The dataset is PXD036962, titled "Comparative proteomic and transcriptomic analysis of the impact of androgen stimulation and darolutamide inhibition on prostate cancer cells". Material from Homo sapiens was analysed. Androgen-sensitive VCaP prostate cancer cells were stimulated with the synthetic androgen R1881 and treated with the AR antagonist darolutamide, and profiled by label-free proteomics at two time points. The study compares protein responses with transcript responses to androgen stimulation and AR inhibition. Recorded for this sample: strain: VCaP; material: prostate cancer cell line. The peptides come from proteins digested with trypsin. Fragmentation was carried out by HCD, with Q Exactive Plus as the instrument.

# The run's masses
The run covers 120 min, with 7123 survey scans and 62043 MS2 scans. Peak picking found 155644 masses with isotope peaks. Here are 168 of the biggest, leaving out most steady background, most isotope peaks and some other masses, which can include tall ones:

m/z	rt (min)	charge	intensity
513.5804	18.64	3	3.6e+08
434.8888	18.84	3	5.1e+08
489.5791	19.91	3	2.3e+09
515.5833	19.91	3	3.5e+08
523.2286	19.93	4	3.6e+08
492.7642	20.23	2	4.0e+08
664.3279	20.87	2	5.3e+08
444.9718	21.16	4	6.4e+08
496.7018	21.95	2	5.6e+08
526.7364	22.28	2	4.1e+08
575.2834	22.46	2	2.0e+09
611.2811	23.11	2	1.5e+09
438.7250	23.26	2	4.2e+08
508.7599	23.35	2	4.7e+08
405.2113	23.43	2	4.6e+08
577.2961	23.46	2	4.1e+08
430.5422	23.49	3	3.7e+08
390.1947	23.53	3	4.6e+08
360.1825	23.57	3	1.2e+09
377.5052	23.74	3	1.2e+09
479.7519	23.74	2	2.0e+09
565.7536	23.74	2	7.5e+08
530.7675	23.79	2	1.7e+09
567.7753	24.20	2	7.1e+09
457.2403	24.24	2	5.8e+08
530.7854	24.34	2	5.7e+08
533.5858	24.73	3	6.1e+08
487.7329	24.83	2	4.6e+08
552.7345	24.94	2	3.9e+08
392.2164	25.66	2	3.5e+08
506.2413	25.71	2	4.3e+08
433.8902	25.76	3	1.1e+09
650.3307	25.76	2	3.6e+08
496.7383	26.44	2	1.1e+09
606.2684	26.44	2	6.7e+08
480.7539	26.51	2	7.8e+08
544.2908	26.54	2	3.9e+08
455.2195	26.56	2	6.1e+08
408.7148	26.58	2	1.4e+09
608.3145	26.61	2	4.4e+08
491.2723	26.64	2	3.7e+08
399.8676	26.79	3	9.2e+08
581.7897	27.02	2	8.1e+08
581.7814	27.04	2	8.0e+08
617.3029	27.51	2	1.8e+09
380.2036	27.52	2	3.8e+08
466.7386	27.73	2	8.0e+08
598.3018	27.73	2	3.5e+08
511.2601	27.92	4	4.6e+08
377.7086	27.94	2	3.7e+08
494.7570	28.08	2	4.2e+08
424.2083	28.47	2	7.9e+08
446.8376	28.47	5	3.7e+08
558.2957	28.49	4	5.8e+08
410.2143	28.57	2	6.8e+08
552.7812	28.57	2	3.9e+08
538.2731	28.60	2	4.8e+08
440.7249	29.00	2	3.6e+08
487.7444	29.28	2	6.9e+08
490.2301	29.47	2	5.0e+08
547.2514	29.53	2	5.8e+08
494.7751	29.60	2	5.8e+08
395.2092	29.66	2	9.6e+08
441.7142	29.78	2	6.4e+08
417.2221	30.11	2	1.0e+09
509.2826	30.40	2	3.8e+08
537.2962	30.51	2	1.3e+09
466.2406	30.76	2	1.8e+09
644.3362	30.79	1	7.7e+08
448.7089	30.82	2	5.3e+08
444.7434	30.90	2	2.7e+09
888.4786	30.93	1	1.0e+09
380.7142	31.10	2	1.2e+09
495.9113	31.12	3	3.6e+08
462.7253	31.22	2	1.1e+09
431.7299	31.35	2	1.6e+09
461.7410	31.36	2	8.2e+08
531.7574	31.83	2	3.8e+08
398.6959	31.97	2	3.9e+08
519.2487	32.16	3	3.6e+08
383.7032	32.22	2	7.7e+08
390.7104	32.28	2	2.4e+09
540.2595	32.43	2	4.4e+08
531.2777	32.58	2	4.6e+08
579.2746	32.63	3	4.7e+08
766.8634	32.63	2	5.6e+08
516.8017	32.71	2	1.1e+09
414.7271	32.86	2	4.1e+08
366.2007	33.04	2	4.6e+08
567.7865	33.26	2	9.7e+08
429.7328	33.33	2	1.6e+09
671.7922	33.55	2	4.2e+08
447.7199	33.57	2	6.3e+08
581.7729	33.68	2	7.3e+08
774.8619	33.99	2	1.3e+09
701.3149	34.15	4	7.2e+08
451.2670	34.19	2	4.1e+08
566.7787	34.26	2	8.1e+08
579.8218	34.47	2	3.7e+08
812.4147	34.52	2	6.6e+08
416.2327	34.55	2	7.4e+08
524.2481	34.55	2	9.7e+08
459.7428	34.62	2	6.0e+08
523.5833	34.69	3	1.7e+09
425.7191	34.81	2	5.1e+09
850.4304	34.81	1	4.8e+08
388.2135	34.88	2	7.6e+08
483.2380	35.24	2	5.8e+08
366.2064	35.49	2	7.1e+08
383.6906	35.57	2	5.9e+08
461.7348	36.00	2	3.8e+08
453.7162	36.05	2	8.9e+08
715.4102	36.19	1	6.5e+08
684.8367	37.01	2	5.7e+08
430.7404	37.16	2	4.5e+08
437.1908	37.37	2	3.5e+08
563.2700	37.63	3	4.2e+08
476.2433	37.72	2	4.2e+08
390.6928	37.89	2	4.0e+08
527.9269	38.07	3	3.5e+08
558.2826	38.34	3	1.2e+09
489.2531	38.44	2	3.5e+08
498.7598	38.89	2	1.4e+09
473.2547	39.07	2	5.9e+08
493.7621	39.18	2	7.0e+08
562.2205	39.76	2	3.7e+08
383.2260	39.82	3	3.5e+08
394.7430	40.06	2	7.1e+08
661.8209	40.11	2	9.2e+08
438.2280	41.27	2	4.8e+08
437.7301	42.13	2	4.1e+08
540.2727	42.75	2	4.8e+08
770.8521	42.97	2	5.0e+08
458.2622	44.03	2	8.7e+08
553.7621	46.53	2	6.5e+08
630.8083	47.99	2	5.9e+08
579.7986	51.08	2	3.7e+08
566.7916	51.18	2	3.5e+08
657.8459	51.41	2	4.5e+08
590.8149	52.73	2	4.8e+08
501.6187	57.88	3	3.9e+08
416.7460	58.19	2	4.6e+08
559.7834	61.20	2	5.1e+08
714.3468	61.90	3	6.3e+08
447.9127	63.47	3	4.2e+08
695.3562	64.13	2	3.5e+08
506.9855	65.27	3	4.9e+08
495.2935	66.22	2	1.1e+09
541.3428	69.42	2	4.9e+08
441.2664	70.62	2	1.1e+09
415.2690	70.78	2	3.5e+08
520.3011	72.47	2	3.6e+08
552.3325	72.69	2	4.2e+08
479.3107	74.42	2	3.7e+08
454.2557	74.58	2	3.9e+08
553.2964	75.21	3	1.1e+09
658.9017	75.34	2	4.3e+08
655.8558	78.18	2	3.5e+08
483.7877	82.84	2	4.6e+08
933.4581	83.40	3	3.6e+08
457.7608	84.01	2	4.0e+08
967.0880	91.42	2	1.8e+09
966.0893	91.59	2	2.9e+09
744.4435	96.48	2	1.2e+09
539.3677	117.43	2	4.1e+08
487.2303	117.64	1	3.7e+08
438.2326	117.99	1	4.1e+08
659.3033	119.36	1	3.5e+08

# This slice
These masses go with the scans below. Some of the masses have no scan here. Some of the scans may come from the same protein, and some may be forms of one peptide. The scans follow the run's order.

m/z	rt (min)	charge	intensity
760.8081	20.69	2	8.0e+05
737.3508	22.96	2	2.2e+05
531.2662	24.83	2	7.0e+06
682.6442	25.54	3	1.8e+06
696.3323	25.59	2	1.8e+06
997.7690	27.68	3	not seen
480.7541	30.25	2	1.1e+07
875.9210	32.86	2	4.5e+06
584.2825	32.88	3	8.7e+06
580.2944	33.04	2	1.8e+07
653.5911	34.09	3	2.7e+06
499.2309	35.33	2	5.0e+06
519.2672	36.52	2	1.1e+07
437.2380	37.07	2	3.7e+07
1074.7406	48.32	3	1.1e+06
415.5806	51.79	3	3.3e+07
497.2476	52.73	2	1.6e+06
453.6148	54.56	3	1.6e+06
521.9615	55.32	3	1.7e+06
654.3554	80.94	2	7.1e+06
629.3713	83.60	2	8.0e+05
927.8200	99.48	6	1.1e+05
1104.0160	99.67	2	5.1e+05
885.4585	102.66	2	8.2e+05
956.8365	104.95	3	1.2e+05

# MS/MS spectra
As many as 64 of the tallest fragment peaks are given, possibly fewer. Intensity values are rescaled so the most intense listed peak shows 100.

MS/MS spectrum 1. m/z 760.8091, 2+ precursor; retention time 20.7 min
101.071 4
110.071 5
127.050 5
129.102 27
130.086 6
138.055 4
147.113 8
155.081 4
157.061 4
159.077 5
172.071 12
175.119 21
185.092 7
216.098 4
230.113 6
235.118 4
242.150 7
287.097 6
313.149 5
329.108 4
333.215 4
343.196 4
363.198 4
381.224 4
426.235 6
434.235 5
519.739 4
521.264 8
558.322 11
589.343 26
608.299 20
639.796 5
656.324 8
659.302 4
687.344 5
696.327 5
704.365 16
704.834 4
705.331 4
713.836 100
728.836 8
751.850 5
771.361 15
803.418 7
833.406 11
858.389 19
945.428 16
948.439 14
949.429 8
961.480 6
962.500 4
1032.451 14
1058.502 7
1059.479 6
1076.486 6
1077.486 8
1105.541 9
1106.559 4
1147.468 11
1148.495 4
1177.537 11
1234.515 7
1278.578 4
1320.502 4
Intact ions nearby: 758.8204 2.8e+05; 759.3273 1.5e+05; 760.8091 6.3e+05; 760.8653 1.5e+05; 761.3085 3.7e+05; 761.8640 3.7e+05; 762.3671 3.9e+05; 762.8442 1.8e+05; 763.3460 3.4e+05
First choice: GNDSDSSSYSSASTR
Certainty: 99%
Labelled peaks: [(175.12, "y1"), (363.20, "y3"), (434.24, "y4"), (521.26, "y5"), (608.30, "y6"), (771.36, "y7"), (858.39, "y8"), (945.43, "y9"), (1032.45, "y10"), (1147.47, "y11"), (1234.52, "y12"), (172.07, "b2"), (287.10, "b3")]

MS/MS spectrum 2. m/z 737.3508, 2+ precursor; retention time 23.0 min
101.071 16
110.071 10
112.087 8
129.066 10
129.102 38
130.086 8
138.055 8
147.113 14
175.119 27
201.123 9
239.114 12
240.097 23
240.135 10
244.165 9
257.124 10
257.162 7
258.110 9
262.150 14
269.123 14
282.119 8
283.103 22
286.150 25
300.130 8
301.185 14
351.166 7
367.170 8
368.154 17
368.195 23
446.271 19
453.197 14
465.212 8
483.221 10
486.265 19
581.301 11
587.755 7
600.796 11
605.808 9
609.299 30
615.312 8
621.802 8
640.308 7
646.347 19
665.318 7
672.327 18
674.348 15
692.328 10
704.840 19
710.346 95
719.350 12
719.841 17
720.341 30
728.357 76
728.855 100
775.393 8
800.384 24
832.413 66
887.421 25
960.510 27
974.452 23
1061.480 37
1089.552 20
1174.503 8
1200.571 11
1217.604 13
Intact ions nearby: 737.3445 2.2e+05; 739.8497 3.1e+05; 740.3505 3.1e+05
First choice: QGGGLSSSGAGEGQGPK
Certainty: 99%
Labelled peaks: [(147.11, "y1"), (244.17, "y2"), (301.19, "y3"), (486.27, "y5"), (615.31, "y6"), (672.33, "y7"), (800.38, "y9"), (887.42, "y10"), (974.45, "y11"), (1061.48, "y12"), (300.13, "b4"), (129.10, "y1-H2O"), (130.09, "y1-NH3"), (282.12, "b4-H2O"), (283.10, "b4-NH3"), (483.22, "b6-NH3"), (101.07, "a1"), (240.10, "int AGE-H2O"), (258.11, "int AGE")]

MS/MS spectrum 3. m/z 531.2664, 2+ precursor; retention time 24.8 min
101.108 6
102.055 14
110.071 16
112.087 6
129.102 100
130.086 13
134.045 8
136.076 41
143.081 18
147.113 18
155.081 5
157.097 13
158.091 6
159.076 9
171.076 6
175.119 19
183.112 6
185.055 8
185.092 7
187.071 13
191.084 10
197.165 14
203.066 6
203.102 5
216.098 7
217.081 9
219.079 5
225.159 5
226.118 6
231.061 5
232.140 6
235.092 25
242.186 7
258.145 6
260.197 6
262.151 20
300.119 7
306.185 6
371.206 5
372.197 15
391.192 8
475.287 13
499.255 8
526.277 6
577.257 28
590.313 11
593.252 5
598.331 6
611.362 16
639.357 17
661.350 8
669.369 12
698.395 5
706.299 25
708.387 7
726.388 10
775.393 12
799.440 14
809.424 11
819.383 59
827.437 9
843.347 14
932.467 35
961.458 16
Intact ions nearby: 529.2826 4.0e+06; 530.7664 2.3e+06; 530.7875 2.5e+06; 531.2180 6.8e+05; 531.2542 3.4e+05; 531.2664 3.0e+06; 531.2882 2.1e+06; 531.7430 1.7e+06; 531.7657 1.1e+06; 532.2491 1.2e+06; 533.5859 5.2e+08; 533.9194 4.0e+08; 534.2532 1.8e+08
First choice: TNRPGISTTD
Certainty: 90%
Labelled peaks: [(134.05, "y1"), (235.09, "y2"), (216.10, "b2"), (372.20, "b3"), (526.28, "b5"), (639.36, "b6"), (726.39, "b7"), (827.44, "b8"), (217.08, "y2-H2O"), (809.42, "b8-H2O"), (611.36, "a6"), (698.40, "a7"), (799.44, "a8"), (112.09, "imm R-NH3")]

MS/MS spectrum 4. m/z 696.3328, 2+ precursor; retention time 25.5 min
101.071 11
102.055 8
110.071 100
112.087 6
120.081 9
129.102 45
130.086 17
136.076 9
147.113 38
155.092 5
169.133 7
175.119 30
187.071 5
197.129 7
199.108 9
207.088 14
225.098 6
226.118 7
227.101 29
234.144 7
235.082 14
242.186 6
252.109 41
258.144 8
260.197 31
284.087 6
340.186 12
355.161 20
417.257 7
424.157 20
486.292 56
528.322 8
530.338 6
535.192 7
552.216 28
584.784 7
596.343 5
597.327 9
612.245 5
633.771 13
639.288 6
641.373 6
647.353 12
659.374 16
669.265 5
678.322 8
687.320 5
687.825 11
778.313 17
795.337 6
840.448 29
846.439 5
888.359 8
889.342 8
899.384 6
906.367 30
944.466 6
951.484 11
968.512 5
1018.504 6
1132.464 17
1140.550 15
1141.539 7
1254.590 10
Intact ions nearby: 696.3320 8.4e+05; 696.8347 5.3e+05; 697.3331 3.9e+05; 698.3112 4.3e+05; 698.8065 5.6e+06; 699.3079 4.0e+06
First choice: HNGDQPEQPELK
Certainty: 99%
Labelled peaks: [(147.11, "y1"), (260.20, "y2"), (486.29, "y4"), (840.45, "y7"), (968.51, "y8"), (1140.55, "y10"), (1254.59, "y11"), (252.11, "b2"), (424.16, "b4"), (552.22, "b5"), (778.31, "b7"), (906.37, "b8"), (1132.46, "b10"), (129.10, "y1-H2O"), (130.09, "y1-NH3"), (242.19, "y2-H2O"), (596.34, "y5-H2O"), (597.33, "y5-NH3"), (951.48, "y8-NH3"), (235.08, "b2-NH3"), (535.19, "b5-NH3"), (888.36, "b8-H2O"), (889.34, "b8-NH3"), (687.32, "precursor-H2O++"), (199.11, "int PE-CO"), (226.12, "int QP"), (227.10, "int PE"), (340.19, "int PEL"), (355.16, "int QPE"), (101.07, "imm Q"), (102.06, "imm E"), (110.07, "imm H")]

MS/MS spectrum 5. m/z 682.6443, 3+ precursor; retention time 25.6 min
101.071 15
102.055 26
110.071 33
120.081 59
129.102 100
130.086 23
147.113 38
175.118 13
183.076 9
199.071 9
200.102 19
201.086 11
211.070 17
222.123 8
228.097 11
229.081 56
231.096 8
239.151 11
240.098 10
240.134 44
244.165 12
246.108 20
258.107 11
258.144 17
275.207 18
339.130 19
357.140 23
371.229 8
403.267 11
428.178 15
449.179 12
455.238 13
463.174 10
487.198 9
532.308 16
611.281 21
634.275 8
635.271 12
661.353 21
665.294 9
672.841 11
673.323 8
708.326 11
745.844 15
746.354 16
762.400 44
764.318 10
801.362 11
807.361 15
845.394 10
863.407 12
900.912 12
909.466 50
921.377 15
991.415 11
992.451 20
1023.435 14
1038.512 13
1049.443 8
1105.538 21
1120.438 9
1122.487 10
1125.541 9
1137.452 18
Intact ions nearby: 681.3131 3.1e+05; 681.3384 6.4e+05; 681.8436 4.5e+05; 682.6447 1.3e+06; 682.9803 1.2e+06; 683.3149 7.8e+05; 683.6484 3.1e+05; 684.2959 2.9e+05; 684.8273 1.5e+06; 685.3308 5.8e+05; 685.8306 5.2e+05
First choice: [Formyl]-EAQAQHNNSEFTEEQKK
Certainty: 90%
Labelled peaks: [(147.11, "y1"), (275.21, "y2"), (403.27, "y3"), (532.31, "y4"), (661.35, "y5"), (762.40, "y6"), (909.47, "y7"), (455.24, "y7++"), (1038.51, "y8"), (1125.54, "y9"), (745.84, "y12++"), (845.39, "y14++"), (229.08, "b2"), (357.14, "b3"), (428.18, "b4"), (921.38, "b8"), (1137.45, "b10"), (129.10, "y1-H2O"), (130.09, "y1-NH3"), (258.14, "y4-NH3++"), (801.36, "y13-NH3++"), (900.91, "y15-NH3++"), (211.07, "b2-H2O"), (339.13, "b3-H2O"), (201.09, "a2"), (200.10, "int AQ"), (231.10, "int TE"), (240.10, "int EQ-H2O"), (258.11, "int EQ"), (101.07, "imm Q"), (102.06, "imm E"), (110.07, "imm H"), (120.08, "imm F")]

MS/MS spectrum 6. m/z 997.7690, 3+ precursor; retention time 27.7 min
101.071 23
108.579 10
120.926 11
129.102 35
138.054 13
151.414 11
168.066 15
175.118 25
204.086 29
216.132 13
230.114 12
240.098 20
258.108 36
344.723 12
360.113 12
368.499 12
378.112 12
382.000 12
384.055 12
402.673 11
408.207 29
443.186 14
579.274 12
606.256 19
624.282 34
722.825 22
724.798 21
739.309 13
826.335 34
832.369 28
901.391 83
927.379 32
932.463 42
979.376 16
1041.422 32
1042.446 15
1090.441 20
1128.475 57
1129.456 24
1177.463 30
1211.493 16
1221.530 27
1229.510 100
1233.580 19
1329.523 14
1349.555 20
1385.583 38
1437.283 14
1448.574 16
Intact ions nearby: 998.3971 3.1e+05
First choice: SKENM[Oxidation]AQESSIQEQGVTSNTSDSESSSK
Certainty: 99%
Labelled peaks: [(408.21, "y4"), (624.28, "y6"), (739.31, "y7"), (826.34, "y8"), (927.38, "y9"), (1041.42, "y10"), (1128.48, "y11"), (1229.51, "y12"), (1385.58, "y14"), (216.13, "b2"), (230.11, "b4++"), (606.26, "b5"), (1221.53, "b11"), (832.37, "b15++"), (129.10, "y1-H2O"), (1211.49, "y12-H2O"), (1090.44, "b10-H2O"), (240.10, "int QE-H2O"), (258.11, "int QE"), (443.19, "int QEQG"), (101.07, "imm Q")]

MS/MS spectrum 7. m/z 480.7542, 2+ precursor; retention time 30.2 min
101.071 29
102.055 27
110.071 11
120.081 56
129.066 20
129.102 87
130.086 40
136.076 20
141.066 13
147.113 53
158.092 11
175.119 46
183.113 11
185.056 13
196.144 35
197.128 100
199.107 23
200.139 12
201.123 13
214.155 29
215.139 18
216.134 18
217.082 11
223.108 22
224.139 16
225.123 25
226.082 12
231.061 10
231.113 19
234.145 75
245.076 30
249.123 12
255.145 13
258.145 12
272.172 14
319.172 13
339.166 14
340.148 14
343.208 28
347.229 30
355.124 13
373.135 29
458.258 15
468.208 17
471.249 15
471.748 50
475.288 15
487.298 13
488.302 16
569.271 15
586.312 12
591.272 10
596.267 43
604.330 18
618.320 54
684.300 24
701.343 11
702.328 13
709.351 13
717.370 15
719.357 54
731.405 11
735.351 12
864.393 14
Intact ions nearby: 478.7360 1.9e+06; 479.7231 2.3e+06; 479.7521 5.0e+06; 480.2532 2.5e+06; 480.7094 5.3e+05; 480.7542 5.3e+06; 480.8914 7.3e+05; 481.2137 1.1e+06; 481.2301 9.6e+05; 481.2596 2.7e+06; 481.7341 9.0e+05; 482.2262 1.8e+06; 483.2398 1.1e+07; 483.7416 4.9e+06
First choice: QLDEQLSK
Certainty: 99%
Labelled peaks: [(147.11, "y1"), (234.15, "y2"), (347.23, "y3"), (475.29, "y4"), (604.33, "y5"), (719.36, "y6"), (129.10, "y1-H2O"), (130.09, "y1-NH3"), (216.13, "y2-H2O"), (458.26, "y4-NH3"), (701.34, "y6-H2O"), (702.33, "y6-NH3"), (224.14, "b2-H2O"), (225.12, "b2-NH3"), (339.17, "b3-H2O"), (340.15, "b3-NH3"), (468.21, "b4-H2O"), (596.27, "b5-H2O"), (709.35, "b6-H2O"), (101.07, "a1"), (214.16, "a2"), (471.75, "precursor-H2O++"), (355.12, "int DEQ-H2O"), (373.14, "int DEQ"), (102.06, "imm E")]

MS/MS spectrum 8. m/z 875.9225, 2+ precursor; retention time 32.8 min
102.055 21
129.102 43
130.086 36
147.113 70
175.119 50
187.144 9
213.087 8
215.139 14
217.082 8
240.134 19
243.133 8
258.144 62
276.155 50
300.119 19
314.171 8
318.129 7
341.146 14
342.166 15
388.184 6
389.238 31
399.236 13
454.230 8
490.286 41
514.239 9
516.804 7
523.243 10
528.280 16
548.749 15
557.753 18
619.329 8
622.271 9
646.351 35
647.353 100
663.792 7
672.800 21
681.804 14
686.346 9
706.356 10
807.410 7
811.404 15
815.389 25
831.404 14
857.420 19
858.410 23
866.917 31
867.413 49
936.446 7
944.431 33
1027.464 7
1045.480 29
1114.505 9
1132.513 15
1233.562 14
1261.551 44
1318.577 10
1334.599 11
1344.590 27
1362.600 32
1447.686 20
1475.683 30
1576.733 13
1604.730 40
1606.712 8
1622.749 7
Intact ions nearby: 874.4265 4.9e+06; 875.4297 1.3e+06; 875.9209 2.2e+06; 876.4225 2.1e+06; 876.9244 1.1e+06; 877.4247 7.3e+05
First choice: RLEEGTEETSETLEK
Certainty: 99%
Labelled peaks: [(147.11, "y1"), (276.16, "y2"), (389.24, "y3"), (490.29, "y4"), (619.33, "y5"), (706.36, "y6"), (807.41, "y7"), (936.45, "y8"), (399.24, "b3"), (528.28, "b4"), (686.35, "b6"), (815.39, "b7"), (944.43, "b8"), (1045.48, "b9"), (523.24, "b9++"), (1132.51, "b10"), (1261.55, "b11"), (1362.60, "b12"), (681.80, "b12++"), (1475.68, "b13"), (1604.73, "b14"), (129.10, "y1-H2O"), (130.09, "y1-NH3"), (258.14, "y2-H2O"), (1334.60, "y12-H2O"), (1576.73, "y14-H2O"), (1027.46, "b9-H2O"), (514.24, "b9-H2O++"), (1114.51, "b10-H2O"), (557.75, "b10-H2O++"), (622.27, "b11-H2O++"), (1344.59, "b12-H2O"), (672.80, "b12-H2O++"), (1233.56, "a11"), (1447.69, "a13"), (866.92, "precursor-H2O++"), (867.41, "precursor-NH3++"), (187.14, "int TL-CO"), (215.14, "int TL"), (217.08, "int SE"), (243.13, "int LE"), (300.12, "int ETS-H2O"), (318.13, "int ETS"), (102.06, "imm E")]

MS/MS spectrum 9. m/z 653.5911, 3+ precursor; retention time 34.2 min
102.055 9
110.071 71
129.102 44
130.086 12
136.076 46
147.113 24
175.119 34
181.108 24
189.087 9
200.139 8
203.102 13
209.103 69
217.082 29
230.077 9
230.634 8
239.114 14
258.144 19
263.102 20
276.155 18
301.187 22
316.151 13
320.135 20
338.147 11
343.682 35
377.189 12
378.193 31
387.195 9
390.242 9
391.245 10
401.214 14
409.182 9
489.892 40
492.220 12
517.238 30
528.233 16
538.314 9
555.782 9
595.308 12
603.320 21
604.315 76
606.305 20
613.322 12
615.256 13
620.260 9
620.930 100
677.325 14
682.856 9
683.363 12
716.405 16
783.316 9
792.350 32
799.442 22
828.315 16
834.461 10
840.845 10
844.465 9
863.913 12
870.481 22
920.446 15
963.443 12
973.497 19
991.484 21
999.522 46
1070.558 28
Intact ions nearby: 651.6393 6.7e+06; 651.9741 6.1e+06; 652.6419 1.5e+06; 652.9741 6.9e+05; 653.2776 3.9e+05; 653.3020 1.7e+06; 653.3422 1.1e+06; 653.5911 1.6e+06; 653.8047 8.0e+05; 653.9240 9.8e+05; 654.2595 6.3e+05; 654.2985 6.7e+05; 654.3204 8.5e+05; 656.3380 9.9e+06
First choice: YDDYRDYDS[Phospho]PERER
Certainty: 80%
Labelled peaks: [(175.12, "y1"), (230.63, "y3++"), (343.68, "y5++"), (783.32, "y11++"), (828.32, "b6"), (378.19, "y6-H3PO4++"), (517.24, "y8-H3PO4++"), (620.93, "precursor-H3PO4+++"), (102.06, "imm E"), (136.08, "imm Y")]

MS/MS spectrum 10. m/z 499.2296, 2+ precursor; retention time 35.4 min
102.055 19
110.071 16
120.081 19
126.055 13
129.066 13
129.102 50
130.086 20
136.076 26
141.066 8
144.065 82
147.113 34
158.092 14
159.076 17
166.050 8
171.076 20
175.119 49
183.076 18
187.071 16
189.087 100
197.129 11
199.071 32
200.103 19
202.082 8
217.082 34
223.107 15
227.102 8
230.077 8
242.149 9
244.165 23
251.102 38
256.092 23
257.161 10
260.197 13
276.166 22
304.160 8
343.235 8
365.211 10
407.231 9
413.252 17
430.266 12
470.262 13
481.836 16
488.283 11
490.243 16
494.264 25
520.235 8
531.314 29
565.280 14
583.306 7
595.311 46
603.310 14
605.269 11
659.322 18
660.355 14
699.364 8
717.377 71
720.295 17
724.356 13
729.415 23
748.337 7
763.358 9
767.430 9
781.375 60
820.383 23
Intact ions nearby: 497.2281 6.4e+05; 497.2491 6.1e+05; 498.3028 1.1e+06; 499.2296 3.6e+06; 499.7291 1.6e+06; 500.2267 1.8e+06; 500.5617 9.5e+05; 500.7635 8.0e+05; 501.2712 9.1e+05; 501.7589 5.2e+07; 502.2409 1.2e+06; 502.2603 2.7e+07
First choice: DTGETSM[Oxidation]LK
Certainty: 99%
Labelled peaks: [(147.11, "y1"), (260.20, "y2"), (407.23, "y3"), (494.26, "y4"), (595.31, "y5"), (724.36, "y6"), (781.38, "y7"), (217.08, "b2"), (129.10, "y1-H2O"), (130.09, "y1-NH3"), (343.24, "y3-CH4SO"), (430.27, "y4-CH4SO"), (531.31, "y5-CH4SO"), (660.36, "y6-CH4SO"), (717.38, "y7-CH4SO"), (763.36, "y7-H2O"), (199.07, "b2-H2O"), (256.09, "b3-H2O"), (189.09, "a2"), (102.06, "imm E")]

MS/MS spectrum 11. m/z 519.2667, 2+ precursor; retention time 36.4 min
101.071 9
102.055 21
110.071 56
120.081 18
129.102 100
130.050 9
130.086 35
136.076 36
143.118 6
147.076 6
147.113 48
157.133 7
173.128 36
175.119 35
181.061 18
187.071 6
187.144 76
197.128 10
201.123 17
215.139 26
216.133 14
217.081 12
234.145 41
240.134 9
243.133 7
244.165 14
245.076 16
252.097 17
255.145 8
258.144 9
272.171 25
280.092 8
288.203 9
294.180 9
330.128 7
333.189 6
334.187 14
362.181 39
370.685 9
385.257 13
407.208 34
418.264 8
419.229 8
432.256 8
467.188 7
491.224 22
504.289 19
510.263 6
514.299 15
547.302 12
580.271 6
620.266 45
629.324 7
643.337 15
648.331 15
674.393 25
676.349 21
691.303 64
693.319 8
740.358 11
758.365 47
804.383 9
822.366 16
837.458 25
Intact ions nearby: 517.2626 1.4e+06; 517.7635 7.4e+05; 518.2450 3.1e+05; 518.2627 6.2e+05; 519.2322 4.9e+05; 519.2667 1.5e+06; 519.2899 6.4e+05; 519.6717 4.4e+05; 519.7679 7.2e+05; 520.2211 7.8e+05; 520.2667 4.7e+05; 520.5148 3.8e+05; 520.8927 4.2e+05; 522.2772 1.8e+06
First choice: [Gln->pyro-Glu]-QIHEEALSK
Certainty: 99%
Labelled peaks: [(147.11, "y1"), (234.15, "y2"), (418.26, "y4"), (547.30, "y5"), (676.35, "y6"), (407.21, "y7++"), (362.18, "b3"), (491.22, "b4"), (620.27, "b5"), (691.30, "b6"), (804.38, "b7"), (129.10, "y1-H2O"), (130.09, "y1-NH3"), (216.13, "y2-H2O"), (201.12, "y4-NH3++"), (197.13, "a2"), (334.19, "a3"), (510.26, "precursor-H2O++"), (330.13, "int EEA"), (467.19, "int HEEA"), (101.07, "imm Q"), (102.06, "imm E"), (110.07, "imm H")]

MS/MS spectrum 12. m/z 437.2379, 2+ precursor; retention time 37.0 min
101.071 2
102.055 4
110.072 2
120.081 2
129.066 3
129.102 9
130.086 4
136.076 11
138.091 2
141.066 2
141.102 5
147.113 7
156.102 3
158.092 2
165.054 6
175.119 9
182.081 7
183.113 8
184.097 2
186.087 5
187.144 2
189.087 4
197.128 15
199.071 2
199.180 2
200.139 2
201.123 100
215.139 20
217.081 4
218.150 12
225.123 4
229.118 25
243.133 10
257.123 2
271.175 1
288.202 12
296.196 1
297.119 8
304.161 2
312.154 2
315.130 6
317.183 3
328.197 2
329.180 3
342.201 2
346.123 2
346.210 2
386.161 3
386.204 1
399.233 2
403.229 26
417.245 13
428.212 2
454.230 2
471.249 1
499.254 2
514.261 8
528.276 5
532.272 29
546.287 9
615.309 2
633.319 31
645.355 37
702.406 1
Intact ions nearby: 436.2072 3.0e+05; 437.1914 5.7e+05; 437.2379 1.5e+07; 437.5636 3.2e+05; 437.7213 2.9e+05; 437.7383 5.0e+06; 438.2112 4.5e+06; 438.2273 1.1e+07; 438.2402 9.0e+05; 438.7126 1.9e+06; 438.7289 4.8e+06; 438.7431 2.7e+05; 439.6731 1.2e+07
First choice: DLLEGQAK
Certainty: 99%
Labelled peaks: [(147.11, "y1"), (218.15, "y2"), (346.21, "y3"), (403.23, "y4"), (532.27, "y5"), (645.36, "y6"), (229.12, "b2"), (342.20, "b3"), (471.25, "b4"), (129.10, "y1-H2O"), (130.09, "y1-NH3"), (200.14, "y2-H2O"), (328.20, "y3-H2O"), (329.18, "y3-NH3"), (386.20, "y4-NH3"), (514.26, "y5-H2O"), (201.12, "a2"), (158.09, "int GQ-CO"), (186.09, "int GQ"), (215.14, "int LE-CO"), (225.12, "int LE-H2O"), (243.13, "int LE"), (257.12, "int GQA"), (297.12, "int EGQ-H2O"), (315.13, "int EGQ"), (428.21, "int LEGQ"), (101.07, "imm Q"), (102.06, "imm E")]

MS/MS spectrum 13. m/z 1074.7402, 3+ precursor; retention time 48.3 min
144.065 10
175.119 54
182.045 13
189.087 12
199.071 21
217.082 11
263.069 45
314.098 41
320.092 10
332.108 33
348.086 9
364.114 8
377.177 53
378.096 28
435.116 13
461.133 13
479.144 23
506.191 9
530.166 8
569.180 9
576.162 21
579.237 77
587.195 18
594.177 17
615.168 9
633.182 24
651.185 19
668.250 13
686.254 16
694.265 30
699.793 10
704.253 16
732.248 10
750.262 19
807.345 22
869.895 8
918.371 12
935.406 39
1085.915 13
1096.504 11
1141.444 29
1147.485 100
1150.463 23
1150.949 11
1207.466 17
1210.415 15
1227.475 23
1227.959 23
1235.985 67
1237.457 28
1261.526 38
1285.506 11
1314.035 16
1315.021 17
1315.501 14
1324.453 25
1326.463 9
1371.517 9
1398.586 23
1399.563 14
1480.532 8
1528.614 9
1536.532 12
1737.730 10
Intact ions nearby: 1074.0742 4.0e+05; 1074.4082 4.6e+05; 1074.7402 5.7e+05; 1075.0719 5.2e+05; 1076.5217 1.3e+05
First choice: DTDM[Oxidation]DGVGDQCDNCPLEHNPDQLDSDSDR
Certainty: 99%
Labelled peaks: [(175.12, "y1"), (377.18, "y3"), (579.24, "y5"), (694.27, "y6"), (807.35, "y7"), (935.41, "y8"), (1147.49, "y10"), (1261.53, "y11"), (1398.59, "y12"), (699.79, "y12++"), (1150.95, "y20++"), (1315.02, "y24++"), (217.08, "b2"), (332.11, "b3"), (479.14, "b4"), (750.26, "b7"), (918.37, "y8-NH3"), (199.07, "b2-H2O"), (314.10, "b3-H2O"), (461.13, "b4-H2O"), (576.16, "b5-H2O"), (587.20, "b6-CH4SO"), (633.18, "b6-H2O"), (732.25, "b7-H2O"), (189.09, "a2"), (263.07, "int DM[Oxidation]"), (320.09, "int M[Oxidation]DG"), (378.10, "int DM[Oxidation]D"), (435.12, "int DM[Oxidation]DG")]

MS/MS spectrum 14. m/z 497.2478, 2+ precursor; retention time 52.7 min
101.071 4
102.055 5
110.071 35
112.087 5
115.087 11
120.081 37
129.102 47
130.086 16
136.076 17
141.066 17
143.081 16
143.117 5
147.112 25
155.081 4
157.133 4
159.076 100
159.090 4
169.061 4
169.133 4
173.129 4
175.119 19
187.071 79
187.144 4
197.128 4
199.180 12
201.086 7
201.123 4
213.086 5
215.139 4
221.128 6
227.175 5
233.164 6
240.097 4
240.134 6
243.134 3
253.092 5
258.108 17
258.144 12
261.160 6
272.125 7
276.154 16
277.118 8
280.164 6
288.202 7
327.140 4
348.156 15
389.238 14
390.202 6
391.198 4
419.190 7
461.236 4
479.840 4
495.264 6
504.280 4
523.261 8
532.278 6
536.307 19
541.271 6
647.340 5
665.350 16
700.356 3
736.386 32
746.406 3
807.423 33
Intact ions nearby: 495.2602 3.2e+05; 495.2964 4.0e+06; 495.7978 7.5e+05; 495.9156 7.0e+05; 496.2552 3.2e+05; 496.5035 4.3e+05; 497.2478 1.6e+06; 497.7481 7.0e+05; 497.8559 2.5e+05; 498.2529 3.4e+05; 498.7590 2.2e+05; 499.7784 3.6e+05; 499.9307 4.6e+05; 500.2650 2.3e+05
First choice: DAAAEFLEK
Certainty: 99%
Labelled peaks: [(147.11, "y1"), (276.15, "y2"), (389.24, "y3"), (536.31, "y4"), (665.35, "y5"), (736.39, "y6"), (807.42, "y7"), (187.07, "b2"), (258.11, "b3"), (129.10, "y1-H2O"), (130.09, "y1-NH3"), (258.14, "y2-H2O"), (647.34, "y5-H2O"), (169.06, "b2-H2O"), (240.10, "b3-H2O"), (159.08, "a2"), (115.09, "int AA-CO"), (143.08, "int AA"), (201.09, "int AE"), (215.14, "int LE-CO"), (233.16, "int FL-CO"), (243.13, "int LE"), (261.16, "int FL"), (272.13, "int AAE"), (277.12, "int EF"), (348.16, "int AEF"), (390.20, "int EFL"), (419.19, "int AAEF"), (461.24, "int AEFL"), (102.06, "imm E"), (120.08, "imm F")]

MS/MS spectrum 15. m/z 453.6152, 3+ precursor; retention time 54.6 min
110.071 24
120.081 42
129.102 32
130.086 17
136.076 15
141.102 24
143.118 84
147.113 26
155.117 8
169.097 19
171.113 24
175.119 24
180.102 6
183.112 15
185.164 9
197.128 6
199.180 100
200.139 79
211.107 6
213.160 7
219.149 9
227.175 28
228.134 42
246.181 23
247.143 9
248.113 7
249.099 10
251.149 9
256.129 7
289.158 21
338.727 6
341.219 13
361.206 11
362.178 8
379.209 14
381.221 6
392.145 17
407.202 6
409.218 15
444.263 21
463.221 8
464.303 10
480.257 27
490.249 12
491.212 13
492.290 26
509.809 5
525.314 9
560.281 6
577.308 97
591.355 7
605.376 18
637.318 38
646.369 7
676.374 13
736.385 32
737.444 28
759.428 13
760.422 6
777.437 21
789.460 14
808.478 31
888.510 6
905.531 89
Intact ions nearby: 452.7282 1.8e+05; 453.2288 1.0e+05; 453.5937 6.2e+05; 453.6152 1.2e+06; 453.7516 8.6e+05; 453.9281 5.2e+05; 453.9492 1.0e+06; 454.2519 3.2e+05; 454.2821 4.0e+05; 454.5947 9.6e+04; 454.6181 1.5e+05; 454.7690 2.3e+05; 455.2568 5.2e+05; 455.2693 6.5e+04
First choice: LLNLPASLRPHK
Certainty: 99%
Labelled peaks: [(147.11, "y1"), (381.22, "y3"), (737.44, "y6"), (808.48, "y7"), (905.53, "y8"), (509.81, "y9++"), (227.18, "b2"), (341.22, "b3"), (129.10, "y1-H2O"), (130.09, "y1-NH3"), (888.51, "y8-NH3"), (444.26, "y8-H2O++"), (199.18, "a2"), (256.13, "int PAS"), (525.31, "int PASLR"), (110.07, "imm H")]

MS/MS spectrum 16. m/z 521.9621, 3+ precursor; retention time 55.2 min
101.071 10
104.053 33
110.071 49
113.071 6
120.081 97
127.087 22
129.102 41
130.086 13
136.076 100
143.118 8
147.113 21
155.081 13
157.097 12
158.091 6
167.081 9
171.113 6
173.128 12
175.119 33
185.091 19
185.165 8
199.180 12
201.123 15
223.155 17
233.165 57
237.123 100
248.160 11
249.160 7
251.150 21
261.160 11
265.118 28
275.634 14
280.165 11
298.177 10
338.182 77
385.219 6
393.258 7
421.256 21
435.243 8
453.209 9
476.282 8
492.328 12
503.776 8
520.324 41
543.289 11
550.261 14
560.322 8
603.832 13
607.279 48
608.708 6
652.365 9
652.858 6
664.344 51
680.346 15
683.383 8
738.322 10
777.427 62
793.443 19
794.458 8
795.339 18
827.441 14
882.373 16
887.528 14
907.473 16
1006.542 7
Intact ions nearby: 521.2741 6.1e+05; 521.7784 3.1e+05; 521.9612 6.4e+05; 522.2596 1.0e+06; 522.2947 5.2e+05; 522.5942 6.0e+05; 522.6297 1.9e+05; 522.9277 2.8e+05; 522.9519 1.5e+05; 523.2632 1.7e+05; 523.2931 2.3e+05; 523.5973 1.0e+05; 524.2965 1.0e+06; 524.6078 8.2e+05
First choice: FLPSLVNLHSAHTK
Certainty: 99%
Labelled peaks: [(147.11, "y1"), (248.16, "y2"), (385.22, "y3"), (543.29, "y5"), (680.35, "y6"), (907.47, "y8"), (1006.54, "y9"), (503.78, "y9++"), (560.32, "y10++"), (603.83, "y11++"), (652.37, "y12++"), (435.24, "y12+++"), (261.16, "b2"), (129.10, "y1-H2O"), (130.09, "y1-NH3"), (233.17, "a2"), (280.17, "int LPS-H2O"), (298.18, "int LPS"), (110.07, "imm H"), (120.08, "imm F")]
Looks chimeric with: HIGLVYSGMGPDYR, charge 3, m/z 522.26; its peaks: y1 175.12, b2 251.15, y2 338.18, b4 421.26, y3 453.21, b5 520.32, y4 550.26, y5 607.28, b6 683.38, y6 738.32, b8 827.44, y8 882.37

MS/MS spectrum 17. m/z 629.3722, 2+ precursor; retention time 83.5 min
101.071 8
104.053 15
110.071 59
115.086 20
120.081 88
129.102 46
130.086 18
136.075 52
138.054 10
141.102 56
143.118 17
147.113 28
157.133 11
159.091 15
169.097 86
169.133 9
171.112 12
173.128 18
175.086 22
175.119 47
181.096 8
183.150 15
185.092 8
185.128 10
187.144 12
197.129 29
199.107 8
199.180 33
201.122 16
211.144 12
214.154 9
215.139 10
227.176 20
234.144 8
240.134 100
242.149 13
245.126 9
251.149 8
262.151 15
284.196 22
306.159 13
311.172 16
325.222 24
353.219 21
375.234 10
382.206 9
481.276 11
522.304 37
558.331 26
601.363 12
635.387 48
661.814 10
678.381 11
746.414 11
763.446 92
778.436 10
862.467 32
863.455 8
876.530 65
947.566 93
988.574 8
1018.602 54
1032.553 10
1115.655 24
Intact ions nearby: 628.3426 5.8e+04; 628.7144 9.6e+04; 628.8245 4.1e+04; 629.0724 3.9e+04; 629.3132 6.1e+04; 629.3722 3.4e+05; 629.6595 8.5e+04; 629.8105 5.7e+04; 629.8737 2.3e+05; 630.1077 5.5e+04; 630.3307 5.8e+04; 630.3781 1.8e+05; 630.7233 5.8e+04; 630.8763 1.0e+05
First choice: AAPAALQLFLSR
Certainty: 99%
Labelled peaks: [(175.12, "y1"), (262.15, "y2"), (375.23, "y3"), (522.30, "y4"), (635.39, "y5"), (763.45, "y6"), (876.53, "y7"), (947.57, "y8"), (1018.60, "y9"), (1115.66, "y10"), (558.33, "y10++"), (240.13, "b3"), (311.17, "b4"), (382.21, "b5"), (245.13, "y2-NH3"), (746.41, "y6-NH3"), (115.09, "a2"), (141.10, "int AP-CO"), (157.13, "int AL-CO"), (169.10, "int AP"), (173.13, "int LS-CO"), (185.13, "int AL"), (201.12, "int LS"), (214.15, "int LQ-CO"), (242.15, "int LQ"), (353.22, "int PAAL"), (481.28, "int PAALQ"), (101.07, "imm Q"), (120.08, "imm F")]

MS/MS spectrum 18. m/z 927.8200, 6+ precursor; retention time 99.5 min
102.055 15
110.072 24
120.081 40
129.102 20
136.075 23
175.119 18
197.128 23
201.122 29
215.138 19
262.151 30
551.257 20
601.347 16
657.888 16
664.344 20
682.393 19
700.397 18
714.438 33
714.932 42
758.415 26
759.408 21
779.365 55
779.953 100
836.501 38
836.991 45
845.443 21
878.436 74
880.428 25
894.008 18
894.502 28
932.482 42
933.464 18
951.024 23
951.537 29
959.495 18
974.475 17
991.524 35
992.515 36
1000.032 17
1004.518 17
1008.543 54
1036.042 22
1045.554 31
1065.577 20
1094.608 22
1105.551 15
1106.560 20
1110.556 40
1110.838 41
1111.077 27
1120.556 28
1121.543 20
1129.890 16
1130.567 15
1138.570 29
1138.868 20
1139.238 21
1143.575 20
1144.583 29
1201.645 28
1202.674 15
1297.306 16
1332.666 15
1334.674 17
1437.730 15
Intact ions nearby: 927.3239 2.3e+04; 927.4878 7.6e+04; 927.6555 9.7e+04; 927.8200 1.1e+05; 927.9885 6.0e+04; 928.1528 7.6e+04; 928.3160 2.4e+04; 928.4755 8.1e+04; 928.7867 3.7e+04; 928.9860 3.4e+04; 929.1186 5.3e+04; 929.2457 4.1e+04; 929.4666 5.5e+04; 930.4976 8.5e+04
First choice: none found

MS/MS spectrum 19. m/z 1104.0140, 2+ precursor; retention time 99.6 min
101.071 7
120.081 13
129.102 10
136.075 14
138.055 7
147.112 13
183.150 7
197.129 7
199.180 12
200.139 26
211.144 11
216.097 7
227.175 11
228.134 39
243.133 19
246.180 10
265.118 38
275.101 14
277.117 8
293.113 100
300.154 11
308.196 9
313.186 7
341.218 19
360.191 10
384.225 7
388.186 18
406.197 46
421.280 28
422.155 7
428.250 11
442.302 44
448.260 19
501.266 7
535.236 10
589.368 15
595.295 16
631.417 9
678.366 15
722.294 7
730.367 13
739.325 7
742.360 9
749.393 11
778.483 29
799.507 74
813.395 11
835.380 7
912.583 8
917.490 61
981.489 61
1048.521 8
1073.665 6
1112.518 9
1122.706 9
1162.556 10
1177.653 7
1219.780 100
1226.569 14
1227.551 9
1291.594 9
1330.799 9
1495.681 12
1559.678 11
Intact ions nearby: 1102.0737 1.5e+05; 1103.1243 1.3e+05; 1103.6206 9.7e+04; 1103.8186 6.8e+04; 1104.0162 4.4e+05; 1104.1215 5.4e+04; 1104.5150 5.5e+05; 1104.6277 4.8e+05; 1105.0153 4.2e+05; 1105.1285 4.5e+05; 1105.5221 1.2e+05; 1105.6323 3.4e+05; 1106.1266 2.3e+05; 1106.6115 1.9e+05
First choice: EYIIEGFENMPAAFM[Oxidation]GMLK
Certainty: 98%
Labelled peaks: [(147.11, "y1"), (448.26, "y4"), (595.30, "y5"), (742.36, "y6"), (813.40, "y7"), (981.49, "y9"), (1112.52, "y10"), (1226.57, "y11"), (293.11, "b2"), (406.20, "b3"), (129.10, "y1-H2O"), (678.37, "y6-CH4SO"), (917.49, "y9-CH4SO"), (275.10, "b2-H2O"), (388.19, "b3-H2O"), (501.27, "b4-H2O"), (265.12, "a2"), (300.15, "int IEG"), (120.08, "imm F"), (136.08, "imm Y")]

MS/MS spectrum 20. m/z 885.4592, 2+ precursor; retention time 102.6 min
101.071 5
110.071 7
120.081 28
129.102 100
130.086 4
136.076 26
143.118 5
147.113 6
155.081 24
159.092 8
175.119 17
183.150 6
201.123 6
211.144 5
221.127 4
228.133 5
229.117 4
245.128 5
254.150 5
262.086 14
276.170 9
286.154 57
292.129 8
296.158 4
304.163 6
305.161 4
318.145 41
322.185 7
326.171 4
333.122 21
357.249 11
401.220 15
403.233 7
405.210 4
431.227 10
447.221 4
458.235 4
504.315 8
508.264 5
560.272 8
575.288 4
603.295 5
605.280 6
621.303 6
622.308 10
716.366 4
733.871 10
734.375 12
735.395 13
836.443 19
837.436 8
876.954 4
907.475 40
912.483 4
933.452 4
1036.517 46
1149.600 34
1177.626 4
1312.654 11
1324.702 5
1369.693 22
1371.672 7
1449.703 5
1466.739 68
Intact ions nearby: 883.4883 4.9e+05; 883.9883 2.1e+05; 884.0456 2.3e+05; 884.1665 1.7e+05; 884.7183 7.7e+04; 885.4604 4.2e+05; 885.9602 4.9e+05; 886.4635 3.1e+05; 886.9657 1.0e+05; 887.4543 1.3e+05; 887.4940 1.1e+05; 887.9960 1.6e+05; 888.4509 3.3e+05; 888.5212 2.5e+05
First choice: [Formyl]-FKPGYLEATLNWFR
Certainty: 85%
Not ruled out: FK[Formyl]PGYLEATLNWFR, 5%
These differ only in where the modification sits.
Labelled peaks (top candidate): [(175.12, "y1"), (322.19, "y2"), (508.26, "y3"), (622.31, "y4"), (735.40, "y5"), (836.44, "y6"), (907.48, "y7"), (1036.52, "y8"), (1149.60, "y9"), (1312.65, "y10"), (1369.69, "y11"), (1466.74, "y12"), (733.87, "y12++"), (304.16, "b2"), (401.22, "b3"), (458.24, "b4"), (621.30, "b5"), (734.38, "b6"), (305.16, "y2-NH3"), (605.28, "y4-NH3"), (1449.70, "y12-NH3"), (286.15, "b2-H2O"), (603.30, "b5-H2O"), (716.37, "b6-H2O"), (276.17, "a2"), (876.95, "precursor-NH3++"), (155.08, "int PG"), (228.13, "int LN"), (318.15, "int PGY"), (431.23, "int PGYL"), (560.27, "int PGYLE"), (120.08, "imm F"), (136.08, "imm Y"), (159.09, "imm W")]

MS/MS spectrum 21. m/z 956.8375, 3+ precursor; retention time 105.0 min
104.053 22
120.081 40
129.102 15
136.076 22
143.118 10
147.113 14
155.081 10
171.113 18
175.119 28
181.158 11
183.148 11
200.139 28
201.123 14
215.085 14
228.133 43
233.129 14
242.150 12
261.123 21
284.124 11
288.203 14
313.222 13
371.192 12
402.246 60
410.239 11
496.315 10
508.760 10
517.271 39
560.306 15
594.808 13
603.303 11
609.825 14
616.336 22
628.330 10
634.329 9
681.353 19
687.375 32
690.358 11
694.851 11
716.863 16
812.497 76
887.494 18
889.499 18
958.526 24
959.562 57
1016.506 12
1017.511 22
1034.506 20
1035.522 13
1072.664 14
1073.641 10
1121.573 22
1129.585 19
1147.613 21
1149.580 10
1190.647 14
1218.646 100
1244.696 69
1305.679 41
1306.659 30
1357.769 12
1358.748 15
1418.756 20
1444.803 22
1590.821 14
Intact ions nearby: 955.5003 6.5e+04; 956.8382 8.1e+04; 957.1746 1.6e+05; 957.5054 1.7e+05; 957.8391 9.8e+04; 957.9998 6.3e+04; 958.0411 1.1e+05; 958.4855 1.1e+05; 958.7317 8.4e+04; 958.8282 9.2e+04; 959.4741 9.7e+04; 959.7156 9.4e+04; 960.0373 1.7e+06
First choice: NIAPHTVVDSIMTALSPYASLAVN[Deamidated]NIR
Certainty: 85%
Not ruled out: NIAPHTVVDSIMTALSPYASLAVNN[Deamidated]IR, 15%
These differ only in where the modification sits.
Labelled peaks (top candidate): [(175.12, "y1"), (288.20, "y2"), (402.25, "y3"), (517.27, "y4"), (616.34, "y5"), (687.38, "y6"), (887.49, "y8"), (958.53, "y9"), (1121.57, "y10"), (1218.65, "y11"), (609.83, "y11++"), (1305.68, "y12"), (1418.76, "y13"), (1590.82, "y15"), (228.13, "b2"), (634.33, "b6"), (1034.51, "b10"), (1147.61, "b11"), (690.36, "b13++"), (1016.51, "b10-H2O"), (1017.51, "b10-NH3"), (508.76, "b10-H2O++"), (1129.59, "b11-H2O"), (681.35, "b13-H2O++"), (716.86, "b14-H2O++"), (200.14, "a2"), (143.12, "int AV-CO"), (171.11, "int AV"), (201.12, "int TV"), (233.13, "int PY-CO"), (261.12, "int PY"), (104.05, "imm M"), (136.08, "imm Y")]

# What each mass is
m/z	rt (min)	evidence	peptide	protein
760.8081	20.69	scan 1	GNDSDSSSYSSASTR	GOLGA3
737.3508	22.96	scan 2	QGGGLSSSGAGEGQGPK	EPRS1
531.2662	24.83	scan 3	TNRPGISTTD	PABPN1 (or a close relative)
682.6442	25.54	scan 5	[Formyl]-EAQAQHNNSEFTEEQKK	AIDA
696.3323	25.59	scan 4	HNGDQPEQPELK	FOXK2
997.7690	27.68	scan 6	SKENM[Oxidation]AQESSIQEQGVTSNTSDSESSSK	DLG3 (or a close relative)
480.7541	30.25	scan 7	QLDEQLSK	GOLGA3
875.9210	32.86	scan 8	RLEEGTEETSETLEK	GOLGA3
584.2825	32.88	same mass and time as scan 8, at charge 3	RLEEGTEETSETLEK	GOLGA3
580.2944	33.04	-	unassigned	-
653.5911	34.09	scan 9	YDDYRDYDS[Phospho]PERER (uncertain)	RBM5, if the peptide is right
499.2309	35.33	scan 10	DTGETSM[Oxidation]LK	STEAP1 (or a close relative)
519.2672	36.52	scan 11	[Gln->pyro-Glu]-QIHEEALSK	PITRM1
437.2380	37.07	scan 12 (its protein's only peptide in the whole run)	DLLEGQAK	DNAJC19 (rests on one peptide)
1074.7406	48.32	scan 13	DTDM[Oxidation]DGVGDQCDNCPLEHNPDQLDSDSDR	THBS1
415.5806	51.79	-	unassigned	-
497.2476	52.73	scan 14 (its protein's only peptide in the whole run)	DAAAEFLEK	KLHL25 (rests on one peptide)
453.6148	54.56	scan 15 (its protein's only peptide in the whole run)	LLNLPASLRPHK	TRAPPC9 (rests on one peptide)
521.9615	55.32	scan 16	FLPSLVNLHSAHTK	KICS2
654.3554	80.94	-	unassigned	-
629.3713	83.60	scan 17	AAPAALQLFLSR	CARMIL2
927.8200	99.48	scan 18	unassigned	-
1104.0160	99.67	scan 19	EYIIEGFENMPAAFM[Oxidation]GMLK	PTGR1
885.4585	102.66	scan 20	[Formyl]-FKPGYLEATLNWFR (site uncertain)	PPA2
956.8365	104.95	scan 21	NIAPHTVVDSIMTALSPYASLAVN[Deamidated]NIR (site uncertain)	RBM5

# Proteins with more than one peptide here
- Scans 1, 7 and 8: 3 peptides of Golgin subfamily A member 3 (GOLGA3, Q08378). These scans cover residues 312-326, 798-812 and 1271-1278 of its 1498 residues.